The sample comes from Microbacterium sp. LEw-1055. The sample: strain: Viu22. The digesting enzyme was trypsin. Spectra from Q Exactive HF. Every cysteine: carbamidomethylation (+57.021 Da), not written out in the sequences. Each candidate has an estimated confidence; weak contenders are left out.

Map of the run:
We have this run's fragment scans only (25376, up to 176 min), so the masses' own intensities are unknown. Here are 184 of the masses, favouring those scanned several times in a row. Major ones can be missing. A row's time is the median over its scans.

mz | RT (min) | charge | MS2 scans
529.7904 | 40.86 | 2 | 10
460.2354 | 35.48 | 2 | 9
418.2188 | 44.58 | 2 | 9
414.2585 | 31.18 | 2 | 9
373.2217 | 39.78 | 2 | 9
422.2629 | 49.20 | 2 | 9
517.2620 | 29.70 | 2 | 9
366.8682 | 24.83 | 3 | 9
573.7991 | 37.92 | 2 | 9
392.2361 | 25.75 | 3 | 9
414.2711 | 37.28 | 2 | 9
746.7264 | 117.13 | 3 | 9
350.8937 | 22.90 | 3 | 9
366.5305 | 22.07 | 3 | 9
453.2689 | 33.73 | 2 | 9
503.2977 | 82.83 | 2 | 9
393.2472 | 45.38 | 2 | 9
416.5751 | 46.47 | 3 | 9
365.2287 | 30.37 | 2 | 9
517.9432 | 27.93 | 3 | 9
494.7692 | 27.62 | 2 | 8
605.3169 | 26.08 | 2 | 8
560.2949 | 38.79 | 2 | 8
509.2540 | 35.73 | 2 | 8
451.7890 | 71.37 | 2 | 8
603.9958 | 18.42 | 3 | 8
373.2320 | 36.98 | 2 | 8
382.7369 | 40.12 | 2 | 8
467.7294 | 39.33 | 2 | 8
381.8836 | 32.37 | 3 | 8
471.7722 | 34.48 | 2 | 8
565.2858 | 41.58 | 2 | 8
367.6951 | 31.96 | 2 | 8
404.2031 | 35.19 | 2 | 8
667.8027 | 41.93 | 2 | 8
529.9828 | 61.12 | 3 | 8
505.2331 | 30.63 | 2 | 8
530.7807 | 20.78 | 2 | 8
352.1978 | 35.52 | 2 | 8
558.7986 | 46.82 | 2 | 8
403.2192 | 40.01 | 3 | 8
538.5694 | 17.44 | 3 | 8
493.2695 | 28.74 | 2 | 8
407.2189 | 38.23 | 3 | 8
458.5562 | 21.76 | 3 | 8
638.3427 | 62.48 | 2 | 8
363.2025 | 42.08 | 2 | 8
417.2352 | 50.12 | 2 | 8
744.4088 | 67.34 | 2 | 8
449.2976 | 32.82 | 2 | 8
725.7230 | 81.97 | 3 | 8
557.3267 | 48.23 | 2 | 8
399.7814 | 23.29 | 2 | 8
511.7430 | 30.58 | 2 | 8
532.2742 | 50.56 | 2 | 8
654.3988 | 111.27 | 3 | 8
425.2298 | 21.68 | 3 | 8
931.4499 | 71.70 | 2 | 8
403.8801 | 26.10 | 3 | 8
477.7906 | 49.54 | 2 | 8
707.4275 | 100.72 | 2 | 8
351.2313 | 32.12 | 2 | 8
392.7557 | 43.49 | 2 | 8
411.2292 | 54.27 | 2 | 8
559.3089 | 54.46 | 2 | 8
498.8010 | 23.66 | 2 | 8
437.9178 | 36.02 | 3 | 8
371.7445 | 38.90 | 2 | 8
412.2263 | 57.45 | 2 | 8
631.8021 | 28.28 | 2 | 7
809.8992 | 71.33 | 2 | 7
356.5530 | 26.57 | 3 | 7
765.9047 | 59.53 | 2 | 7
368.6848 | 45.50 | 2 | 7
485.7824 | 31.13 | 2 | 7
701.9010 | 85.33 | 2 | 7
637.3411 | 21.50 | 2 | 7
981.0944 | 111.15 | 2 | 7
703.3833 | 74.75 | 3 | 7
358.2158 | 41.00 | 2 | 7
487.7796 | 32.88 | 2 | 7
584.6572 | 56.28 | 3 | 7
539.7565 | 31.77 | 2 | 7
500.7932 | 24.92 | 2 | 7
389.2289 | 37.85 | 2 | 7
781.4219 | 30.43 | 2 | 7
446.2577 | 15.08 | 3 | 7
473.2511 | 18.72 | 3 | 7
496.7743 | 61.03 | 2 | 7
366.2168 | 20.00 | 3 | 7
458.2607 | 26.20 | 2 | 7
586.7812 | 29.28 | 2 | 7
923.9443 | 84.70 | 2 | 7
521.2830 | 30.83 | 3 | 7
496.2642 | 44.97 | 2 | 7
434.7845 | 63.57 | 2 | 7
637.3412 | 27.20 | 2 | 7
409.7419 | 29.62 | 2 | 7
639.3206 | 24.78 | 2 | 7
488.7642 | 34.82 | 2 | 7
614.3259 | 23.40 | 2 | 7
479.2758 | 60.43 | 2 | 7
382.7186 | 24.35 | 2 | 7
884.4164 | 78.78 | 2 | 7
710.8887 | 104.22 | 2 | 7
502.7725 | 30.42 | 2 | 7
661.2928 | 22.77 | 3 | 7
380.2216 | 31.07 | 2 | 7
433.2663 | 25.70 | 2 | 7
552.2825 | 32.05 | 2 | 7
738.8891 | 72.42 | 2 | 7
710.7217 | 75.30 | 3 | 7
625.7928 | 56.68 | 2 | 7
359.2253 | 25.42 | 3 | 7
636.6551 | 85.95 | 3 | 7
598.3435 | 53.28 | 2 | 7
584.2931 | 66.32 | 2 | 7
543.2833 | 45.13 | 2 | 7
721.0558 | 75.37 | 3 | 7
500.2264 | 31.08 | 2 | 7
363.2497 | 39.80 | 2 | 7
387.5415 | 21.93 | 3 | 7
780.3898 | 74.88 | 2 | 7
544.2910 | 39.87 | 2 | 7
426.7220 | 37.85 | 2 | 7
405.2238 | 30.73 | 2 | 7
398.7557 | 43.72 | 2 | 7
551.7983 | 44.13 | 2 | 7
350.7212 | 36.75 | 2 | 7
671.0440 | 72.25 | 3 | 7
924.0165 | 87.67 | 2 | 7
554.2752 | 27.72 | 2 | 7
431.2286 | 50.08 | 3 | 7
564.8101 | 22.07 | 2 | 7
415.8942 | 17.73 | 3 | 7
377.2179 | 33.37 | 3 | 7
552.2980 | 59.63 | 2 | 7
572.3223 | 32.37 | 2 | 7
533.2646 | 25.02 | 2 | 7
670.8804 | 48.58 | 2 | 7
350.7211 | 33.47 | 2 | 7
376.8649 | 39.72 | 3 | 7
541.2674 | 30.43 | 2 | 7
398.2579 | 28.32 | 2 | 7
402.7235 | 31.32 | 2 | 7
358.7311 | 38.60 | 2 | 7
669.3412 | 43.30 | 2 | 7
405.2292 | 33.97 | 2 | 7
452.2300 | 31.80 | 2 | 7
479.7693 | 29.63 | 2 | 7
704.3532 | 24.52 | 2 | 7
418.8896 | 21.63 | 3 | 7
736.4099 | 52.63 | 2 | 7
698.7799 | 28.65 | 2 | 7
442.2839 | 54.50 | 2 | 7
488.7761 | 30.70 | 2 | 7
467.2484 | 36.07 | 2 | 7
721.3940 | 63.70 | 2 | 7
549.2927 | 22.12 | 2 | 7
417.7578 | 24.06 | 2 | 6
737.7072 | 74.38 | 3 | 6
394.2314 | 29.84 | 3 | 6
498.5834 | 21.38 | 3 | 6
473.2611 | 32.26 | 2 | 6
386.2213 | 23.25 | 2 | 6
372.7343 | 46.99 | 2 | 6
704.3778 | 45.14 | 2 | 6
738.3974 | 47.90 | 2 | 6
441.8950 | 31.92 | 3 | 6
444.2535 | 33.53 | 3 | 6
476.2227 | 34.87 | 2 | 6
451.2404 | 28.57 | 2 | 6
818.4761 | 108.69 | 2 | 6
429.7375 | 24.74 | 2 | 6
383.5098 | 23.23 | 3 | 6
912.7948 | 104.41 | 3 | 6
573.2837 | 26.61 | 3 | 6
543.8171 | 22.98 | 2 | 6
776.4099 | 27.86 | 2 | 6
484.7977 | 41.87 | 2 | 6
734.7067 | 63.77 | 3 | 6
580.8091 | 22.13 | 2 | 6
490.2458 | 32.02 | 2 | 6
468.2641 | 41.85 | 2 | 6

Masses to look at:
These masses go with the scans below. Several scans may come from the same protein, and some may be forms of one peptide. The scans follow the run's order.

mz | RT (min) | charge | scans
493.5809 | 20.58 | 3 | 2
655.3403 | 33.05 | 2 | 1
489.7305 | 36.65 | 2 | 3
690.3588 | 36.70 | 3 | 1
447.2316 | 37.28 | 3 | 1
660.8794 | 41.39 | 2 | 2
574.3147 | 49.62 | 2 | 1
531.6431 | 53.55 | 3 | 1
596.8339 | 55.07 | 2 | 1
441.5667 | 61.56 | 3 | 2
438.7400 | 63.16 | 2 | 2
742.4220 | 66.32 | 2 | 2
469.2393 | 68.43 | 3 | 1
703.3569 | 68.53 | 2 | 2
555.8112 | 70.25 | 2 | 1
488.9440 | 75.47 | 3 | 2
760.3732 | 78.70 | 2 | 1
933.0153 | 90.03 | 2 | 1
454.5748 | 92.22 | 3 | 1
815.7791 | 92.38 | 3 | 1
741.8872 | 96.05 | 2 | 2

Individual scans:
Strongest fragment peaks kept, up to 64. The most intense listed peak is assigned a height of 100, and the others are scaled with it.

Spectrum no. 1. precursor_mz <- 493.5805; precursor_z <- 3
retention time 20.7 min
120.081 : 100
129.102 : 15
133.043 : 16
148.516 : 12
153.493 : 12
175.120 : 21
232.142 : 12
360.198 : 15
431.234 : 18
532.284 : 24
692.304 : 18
Leading candidate: FRNIGQACTAANR (90%)
Labelled peaks: 120.081 immonium F | 133.043 immonium C(cam) | 175.120 y1 | 360.198 y3 | 431.234 y4 | 532.284 y5 | 692.304 y6

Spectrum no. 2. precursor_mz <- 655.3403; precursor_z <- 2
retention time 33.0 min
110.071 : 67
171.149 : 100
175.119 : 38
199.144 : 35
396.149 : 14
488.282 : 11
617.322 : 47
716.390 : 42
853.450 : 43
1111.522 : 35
Leading candidate: VVEEHVEELAR (99%)
Labelled peaks: 110.071 immonium H | 171.149 a2 | 175.119 y1 | 199.144 b2 | 396.149 internal EEH | 488.282 y4 | 617.322 y5 | 716.390 y6 | 853.450 y7 | 1111.522 y9

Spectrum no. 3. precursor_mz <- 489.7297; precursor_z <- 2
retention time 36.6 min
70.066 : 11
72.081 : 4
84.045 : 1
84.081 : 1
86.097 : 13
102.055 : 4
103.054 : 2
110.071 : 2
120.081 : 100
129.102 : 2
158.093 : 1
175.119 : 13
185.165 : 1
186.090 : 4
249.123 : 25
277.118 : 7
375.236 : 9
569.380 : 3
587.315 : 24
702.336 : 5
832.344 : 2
Leading candidate: FEDPDSIR (99%)
Labelled peaks: 70.066 immonium P | 84.045 immonium E-H2O | 86.097 immonium L/I | 102.055 immonium E | 120.081 immonium F | 158.093 y1-NH3 | 175.119 y1 | 249.123 a2 | 277.118 b2 | 375.236 y3 | 587.315 y5 | 702.336 y6

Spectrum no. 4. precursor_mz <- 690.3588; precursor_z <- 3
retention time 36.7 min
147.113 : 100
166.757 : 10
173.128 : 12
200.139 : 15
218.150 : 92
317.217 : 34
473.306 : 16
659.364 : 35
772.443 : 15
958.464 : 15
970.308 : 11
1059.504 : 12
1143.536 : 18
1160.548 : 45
Leading candidate: SLRGEESAAGTTHIADGVVAK (90%)
Labelled peaks: 147.113 y1 | 173.128 a2 | 200.139 y2-H2O | 218.150 y2 | 317.217 y3 | 473.306 y5 | 659.364 y7 | 772.443 y8 | 958.464 b10 | 1059.504 b11 | 1143.536 b12-NH3 | 1160.548 b12

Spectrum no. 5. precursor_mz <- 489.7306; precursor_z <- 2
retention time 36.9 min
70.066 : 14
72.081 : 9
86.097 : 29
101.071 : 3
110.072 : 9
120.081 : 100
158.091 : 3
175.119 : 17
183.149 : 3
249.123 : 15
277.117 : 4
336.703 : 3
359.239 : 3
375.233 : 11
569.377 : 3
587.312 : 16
The same precursor as scan 3 and at about the same time. Shared peaks include that scan's b2, y1, y3 and y5.
Leading candidate: FEDPDSIR (98%)
Labelled peaks: 70.066 immonium P | 86.097 immonium L/I | 120.081 immonium F | 158.091 y1-NH3 | 175.119 y1 | 249.123 a2 | 277.117 b2 | 375.233 y3 | 587.312 y5

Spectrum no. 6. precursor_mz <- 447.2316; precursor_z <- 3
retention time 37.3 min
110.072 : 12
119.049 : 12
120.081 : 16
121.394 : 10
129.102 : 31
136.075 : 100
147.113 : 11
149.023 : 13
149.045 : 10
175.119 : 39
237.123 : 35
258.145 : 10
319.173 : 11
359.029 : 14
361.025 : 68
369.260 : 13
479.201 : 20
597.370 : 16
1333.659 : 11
Leading candidate: RLVIDTYCGSR (99%)
Labelled peaks: 136.075 immonium Y | 175.119 y1 | 319.173 y3 | 369.260 b3 | 479.201 y4 | 597.370 b5

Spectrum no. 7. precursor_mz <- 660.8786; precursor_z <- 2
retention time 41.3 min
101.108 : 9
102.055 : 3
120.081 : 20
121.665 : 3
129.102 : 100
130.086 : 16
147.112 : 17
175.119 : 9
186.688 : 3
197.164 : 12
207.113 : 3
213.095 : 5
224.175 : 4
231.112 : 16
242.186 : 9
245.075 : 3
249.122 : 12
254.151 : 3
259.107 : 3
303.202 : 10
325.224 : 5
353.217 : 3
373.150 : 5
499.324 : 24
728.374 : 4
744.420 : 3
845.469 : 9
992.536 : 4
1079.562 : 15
Leading candidate: KLSFTGSTPVGVK (99%)
Labelled peaks: 101.108 a1 | 120.081 immonium F | 129.102 y1-H2O | 130.086 y1-NH3 | 147.112 y1 | 224.175 b2-H2O | 231.112 internal FT-H2O | 242.186 b2 | 249.122 internal FT | 254.151 internal PVG | 303.202 y3 | 353.217 internal PVGV | 499.324 y5 | 744.420 y8 | 845.469 y9 | 992.536 y10 | 1079.562 y11

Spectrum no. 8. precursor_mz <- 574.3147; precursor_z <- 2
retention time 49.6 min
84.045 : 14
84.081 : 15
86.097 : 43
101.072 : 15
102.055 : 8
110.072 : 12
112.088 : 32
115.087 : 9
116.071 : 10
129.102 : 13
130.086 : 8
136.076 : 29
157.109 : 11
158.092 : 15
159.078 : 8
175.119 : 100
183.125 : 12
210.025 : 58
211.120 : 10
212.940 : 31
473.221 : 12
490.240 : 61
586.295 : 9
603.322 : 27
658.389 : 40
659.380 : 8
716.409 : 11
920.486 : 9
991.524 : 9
Leading candidate: RAFDLLQER (99%)
Labelled peaks: 84.045 immonium E-H2O | 86.097 immonium L/I | 101.072 immonium Q | 102.055 immonium E | 112.088 immonium R-NH3 | 157.109 y1-H2O | 158.092 y1-NH3 | 175.119 y1 | 211.120 b2-NH3 | 473.221 b4-NH3 | 490.240 b4 | 586.295 b5-NH3 | 603.322 b5 | 658.389 y5 | 716.409 b6 | 920.486 y7 | 991.524 y8

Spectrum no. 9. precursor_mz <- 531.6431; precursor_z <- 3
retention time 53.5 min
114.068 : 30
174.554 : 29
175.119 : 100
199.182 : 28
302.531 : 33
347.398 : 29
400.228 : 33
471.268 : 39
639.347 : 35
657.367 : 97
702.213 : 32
Leading candidate: KDVPAGALALSVAPQR (90%)
Labelled peaks: 175.119 y1 | 400.228 y3 | 471.268 y4 | 639.347 b7 | 657.367 y6

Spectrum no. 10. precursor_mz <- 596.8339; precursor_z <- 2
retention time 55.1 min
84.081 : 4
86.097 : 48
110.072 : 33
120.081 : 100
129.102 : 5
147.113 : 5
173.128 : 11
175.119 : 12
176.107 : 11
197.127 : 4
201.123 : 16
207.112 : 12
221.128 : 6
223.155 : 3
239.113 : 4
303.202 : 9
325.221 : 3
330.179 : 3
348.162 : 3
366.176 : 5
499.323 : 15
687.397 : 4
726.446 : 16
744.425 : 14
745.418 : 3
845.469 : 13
Against scan 7, the neutral mass is about 128.09 Da lighter. Recurring here: scan 7's y1, y3, y5, y8 and y9.
Leading candidate: LSFTGSTPVGVK (99%)
Labelled peaks: 84.081 immonium K-NH3 | 86.097 immonium L/I | 120.081 immonium F | 129.102 y1-H2O | 147.113 y1 | 173.128 a2 | 197.127 internal PV | 201.123 b2 | 303.202 y3 | 330.179 b3-H2O | 499.323 y5 | 687.397 y7 | 744.425 y8 | 845.469 y9

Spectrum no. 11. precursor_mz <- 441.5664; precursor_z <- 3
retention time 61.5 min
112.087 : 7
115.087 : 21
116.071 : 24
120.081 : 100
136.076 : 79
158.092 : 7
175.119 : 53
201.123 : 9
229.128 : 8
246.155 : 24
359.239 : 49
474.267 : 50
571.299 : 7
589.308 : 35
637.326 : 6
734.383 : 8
Leading candidate: FGRLDPYDLAR (99%)
Labelled peaks: 112.087 immonium R-NH3 | 120.081 immonium F | 136.076 immonium Y | 158.092 y1-NH3 | 175.119 y1 | 229.128 y2-NH3 | 246.155 y2 | 359.239 y3 | 474.267 y4 | 571.299 b5-H2O | 589.308 b5 | 637.326 y5 | 734.383 y6

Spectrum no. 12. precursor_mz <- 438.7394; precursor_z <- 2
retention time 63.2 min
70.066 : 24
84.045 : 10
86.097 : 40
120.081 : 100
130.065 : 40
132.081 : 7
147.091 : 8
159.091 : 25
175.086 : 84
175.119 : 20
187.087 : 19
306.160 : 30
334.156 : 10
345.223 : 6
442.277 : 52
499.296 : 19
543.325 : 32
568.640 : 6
Leading candidate: FWTPGIR (98%)
Labelled peaks: 70.066 immonium P | 86.097 immonium L/I | 120.081 immonium F | 159.091 immonium W | 175.119 y1 | 306.160 a2 | 334.156 b2 | 345.223 y3 | 442.277 y4 | 543.325 y5

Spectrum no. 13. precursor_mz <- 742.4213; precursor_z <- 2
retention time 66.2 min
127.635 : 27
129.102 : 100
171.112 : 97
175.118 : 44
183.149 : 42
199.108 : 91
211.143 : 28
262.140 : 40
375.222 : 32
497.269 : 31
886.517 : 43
Leading candidate: TPLNATPTTLVLDK (45%); alternatively TPINATPTTLVLDK (45%)
Labelled peaks, assuming the first: 129.102 y1-H2O | 171.112 a2 | 183.149 internal PL-CO | 199.108 b2 | 211.143 internal PL | 262.140 y2 | 375.222 y3 | 497.269 b5 | 886.517 y8

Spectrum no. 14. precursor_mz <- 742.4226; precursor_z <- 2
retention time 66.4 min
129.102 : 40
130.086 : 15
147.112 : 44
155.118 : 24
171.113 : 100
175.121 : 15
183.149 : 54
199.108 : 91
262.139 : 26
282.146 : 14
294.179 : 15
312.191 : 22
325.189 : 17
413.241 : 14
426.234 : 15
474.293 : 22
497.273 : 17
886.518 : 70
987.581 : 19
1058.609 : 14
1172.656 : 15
Leading candidate: TPLNATPTTLVLDK (50%); alternatively TPINATPTTLVLDK (50%)
Labelled peaks, assuming the first: 129.102 y1-H2O | 130.086 y1-NH3 | 147.112 y1 | 171.113 a2 | 199.108 b2 | 262.139 y2 | 294.179 b3-H2O | 312.191 b3 | 325.189 internal PLN | 413.241 internal PTTL | 426.234 b4 | 474.293 y4 | 497.273 b5 | 886.518 y8 | 987.581 y9 | 1058.609 y10 | 1172.656 y11

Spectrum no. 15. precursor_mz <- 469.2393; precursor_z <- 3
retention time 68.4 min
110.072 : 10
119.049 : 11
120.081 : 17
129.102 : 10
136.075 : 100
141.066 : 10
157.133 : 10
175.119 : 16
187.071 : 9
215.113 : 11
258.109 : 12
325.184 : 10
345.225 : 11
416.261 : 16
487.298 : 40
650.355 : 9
Leading candidate: ADAIAQDAYAAIGR (99%)
Labelled peaks: 136.075 immonium Y | 175.119 y1 | 187.071 b2 | 215.113 y2-NH3 | 258.109 b3 | 345.225 y3 | 416.261 y4 | 487.298 y5 | 650.355 y6

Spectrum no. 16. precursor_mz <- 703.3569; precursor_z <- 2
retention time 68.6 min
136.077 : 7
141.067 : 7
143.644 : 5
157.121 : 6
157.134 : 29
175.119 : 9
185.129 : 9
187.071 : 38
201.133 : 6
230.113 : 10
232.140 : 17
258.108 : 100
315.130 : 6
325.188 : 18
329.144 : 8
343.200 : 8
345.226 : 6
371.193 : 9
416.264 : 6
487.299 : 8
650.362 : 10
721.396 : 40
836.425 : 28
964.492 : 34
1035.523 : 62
Same neutral mass as scan 15, in a different charge state and at about the same time. Shared peaks include that scan's b2, b3, y1, y3, y4, y5 and y6.
Leading candidate: ADAIAQDAYAAIGR (99%)
Labelled peaks: 136.077 immonium Y | 157.134 internal AI-CO | 175.119 y1 | 185.129 internal AI | 187.071 b2 | 230.113 a3 | 232.140 y2 | 258.108 b3 | 315.130 internal AQD | 343.200 a4 | 345.226 y3 | 371.193 b4 | 416.264 y4 | 487.299 y5 | 650.362 y6 | 721.396 y7 | 836.425 y8 | 964.492 y9 | 1035.523 y10

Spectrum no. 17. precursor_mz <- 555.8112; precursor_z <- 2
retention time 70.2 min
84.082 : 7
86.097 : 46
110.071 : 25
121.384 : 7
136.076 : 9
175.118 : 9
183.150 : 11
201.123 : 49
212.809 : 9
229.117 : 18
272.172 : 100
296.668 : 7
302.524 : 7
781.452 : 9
Leading candidate: DITPLLADPR (90%)
Labelled peaks: 86.097 immonium L/I | 175.118 y1 | 201.123 a2 | 229.117 b2 | 272.172 y2 | 781.452 y7

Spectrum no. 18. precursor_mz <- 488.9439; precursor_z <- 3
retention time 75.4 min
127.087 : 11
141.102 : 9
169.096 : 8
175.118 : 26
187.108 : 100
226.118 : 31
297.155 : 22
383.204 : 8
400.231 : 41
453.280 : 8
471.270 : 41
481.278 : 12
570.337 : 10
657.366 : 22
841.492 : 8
Relative to scan 9, this peptide measures about 128.10 Da lighter. Recurring here: that scan's y1, y3, y4 and y6.
Leading candidate: DVPAGALALSVAPQR (90%)
Labelled peaks: 141.102 internal PA-CO | 169.096 internal PA | 175.118 y1 | 187.108 a2 | 226.118 internal PQ | 297.155 internal APQ | 383.204 y3-NH3 | 400.231 y3 | 471.270 y4 | 481.278 internal PAGALA | 570.337 y5 | 657.366 y6 | 841.492 y8

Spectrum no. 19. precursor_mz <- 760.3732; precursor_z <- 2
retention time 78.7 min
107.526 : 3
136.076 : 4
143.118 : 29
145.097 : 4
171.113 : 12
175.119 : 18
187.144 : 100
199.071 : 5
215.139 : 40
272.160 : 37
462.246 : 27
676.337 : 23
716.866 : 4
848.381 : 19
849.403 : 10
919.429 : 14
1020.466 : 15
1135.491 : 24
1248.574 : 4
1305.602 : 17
Leading candidate: TLGLDTAGDVDWTR (99%)
Labelled peaks: 143.118 internal LG-CO | 171.113 internal LG | 175.119 y1 | 187.144 a2 | 215.139 b2 | 272.160 b3 | 462.246 y3 | 676.337 y5 | 848.381 y7 | 919.429 y8 | 1020.466 y9 | 1135.491 y10 | 1248.574 y11 | 1305.602 y12

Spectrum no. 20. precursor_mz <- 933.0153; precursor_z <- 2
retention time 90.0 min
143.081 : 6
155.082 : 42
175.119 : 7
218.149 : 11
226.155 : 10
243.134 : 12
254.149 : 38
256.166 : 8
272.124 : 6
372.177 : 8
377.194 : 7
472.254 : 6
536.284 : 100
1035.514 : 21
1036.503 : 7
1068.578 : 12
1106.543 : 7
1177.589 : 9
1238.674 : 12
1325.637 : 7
Leading candidate: AALEELVAPAHAVFLDAK (90%)
Labelled peaks: 143.081 b2 | 218.149 y2 | 256.166 b3 | 1068.578 y10 | 1238.674 y12

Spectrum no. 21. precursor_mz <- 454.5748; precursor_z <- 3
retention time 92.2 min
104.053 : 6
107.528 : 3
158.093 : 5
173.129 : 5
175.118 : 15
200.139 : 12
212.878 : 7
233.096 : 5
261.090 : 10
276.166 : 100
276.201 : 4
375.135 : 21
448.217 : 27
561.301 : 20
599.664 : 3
Leading candidate: MENILTVIGDTR (99%)
Labelled peaks: 104.053 immonium M | 158.093 y1-NH3 | 175.118 y1 | 233.096 a2 | 261.090 b2 | 276.166 y2 | 375.135 b3 | 448.217 y4 | 561.301 y5

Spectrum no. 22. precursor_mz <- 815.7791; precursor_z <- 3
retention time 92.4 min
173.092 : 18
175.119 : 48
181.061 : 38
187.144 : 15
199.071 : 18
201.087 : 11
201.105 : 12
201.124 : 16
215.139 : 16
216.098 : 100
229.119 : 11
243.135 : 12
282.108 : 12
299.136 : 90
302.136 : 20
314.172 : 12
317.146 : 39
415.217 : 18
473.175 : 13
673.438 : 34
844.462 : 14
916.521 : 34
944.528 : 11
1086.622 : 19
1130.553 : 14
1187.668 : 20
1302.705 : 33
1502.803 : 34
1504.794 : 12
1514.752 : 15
Leading candidate: SQTITAELVSLDTGLGADKSAVIR (90%)
Labelled peaks: 173.092 internal TA | 175.119 y1 | 187.144 internal TI-CO | 199.071 b2-NH3 | 201.087 internal AE | 201.124 internal SL | 215.139 internal TI | 216.098 b2 | 229.119 internal LD | 243.135 internal EL | 299.136 b3-H2O | 302.136 internal TAE | 314.172 internal AEL | 317.146 b3 | 415.217 internal ITAE | 673.438 y6 | 916.521 y9 | 1086.622 y11 | 1187.668 y12 | 1302.705 y13 | 1502.803 y15

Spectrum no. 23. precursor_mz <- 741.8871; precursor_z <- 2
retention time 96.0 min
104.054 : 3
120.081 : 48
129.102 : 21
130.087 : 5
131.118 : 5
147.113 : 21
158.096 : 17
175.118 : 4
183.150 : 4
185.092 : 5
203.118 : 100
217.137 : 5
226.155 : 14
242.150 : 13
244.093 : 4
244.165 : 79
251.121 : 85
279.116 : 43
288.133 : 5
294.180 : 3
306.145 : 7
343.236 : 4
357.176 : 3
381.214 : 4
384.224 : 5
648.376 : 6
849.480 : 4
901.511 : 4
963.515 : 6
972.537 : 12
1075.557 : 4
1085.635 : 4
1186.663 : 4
Leading candidate: FMLQDSIGTFVPK (99%)
Labelled peaks: 104.054 immonium M | 120.081 immonium F | 129.102 y1-H2O | 130.087 y1-NH3 | 147.113 y1 | 226.155 y2-H2O | 242.150 internal LQ | 244.093 internal QD | 244.165 y2 | 251.121 a2 | 279.116 b2 | 288.133 internal GTF-H2O | 306.145 internal GTF | 343.236 y3 | 357.176 internal LQD | 648.376 y6 | 963.515 y9

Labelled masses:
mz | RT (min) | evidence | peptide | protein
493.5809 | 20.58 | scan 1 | FRNIGQACTAANR | Succinate-semialdehyde dehydrogenase (A0A147F2Q1)
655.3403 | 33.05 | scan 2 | VVEEHVEELAR | -
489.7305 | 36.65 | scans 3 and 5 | FEDPDSIR | -
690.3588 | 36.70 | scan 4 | SLRGEESAAGTTHIADGVVAK | -
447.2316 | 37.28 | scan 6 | RLVIDTYCGSR | -
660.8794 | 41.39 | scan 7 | KLSFTGSTPVGVK | Succinate-semialdehyde dehydrogenase (A0A147F2Q1)
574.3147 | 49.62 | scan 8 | RAFDLLQER | Succinate-semialdehyde dehydrogenase (A0A147F2Q1)
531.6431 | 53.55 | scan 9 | KDVPAGALALSVAPQR | glmU
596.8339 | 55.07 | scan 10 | LSFTGSTPVGVK | Succinate-semialdehyde dehydrogenase (A0A147F2Q1)
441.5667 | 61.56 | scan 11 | FGRLDPYDLAR | -
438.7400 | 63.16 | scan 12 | FWTPGIR | -
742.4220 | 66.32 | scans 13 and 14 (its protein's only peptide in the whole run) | TPLNATPTTLVLDK (I or L uncertain) | Alkyl hydroperoxide reductase (A0A147F8J8) (rests on one peptide)
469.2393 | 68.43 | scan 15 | ADAIAQDAYAAIGR | -
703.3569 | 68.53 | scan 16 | ADAIAQDAYAAIGR | -
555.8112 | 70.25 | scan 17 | DITPLLADPR | -
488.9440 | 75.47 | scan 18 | DVPAGALALSVAPQR | glmU
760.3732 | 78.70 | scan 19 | TLGLDTAGDVDWTR | -
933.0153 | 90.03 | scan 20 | AALEELVAPAHAVFLDAK | -
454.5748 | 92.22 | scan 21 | MENILTVIGDTR | -
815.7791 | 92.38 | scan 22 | SQTITAELVSLDTGLGADKSAVIR | -
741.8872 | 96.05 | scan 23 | FMLQDSIGTFVPK | -

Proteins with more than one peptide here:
- Scans 1, 7, 8 and 10: 4 peptides of Succinate-semialdehyde dehydrogenase (RSA3_17190, A0A147F2Q1, Microbacterium testaceum). These scans cover residues 82-90, 233-245 and 287-299 of its 490 residues.
- Scans 9 and 18: 2 peptides of Bifunctional protein GlmU (glmU, A0A4Y3QIE7, Microbacterium testaceum). These scans cover residues 435-450 of its 482 residues.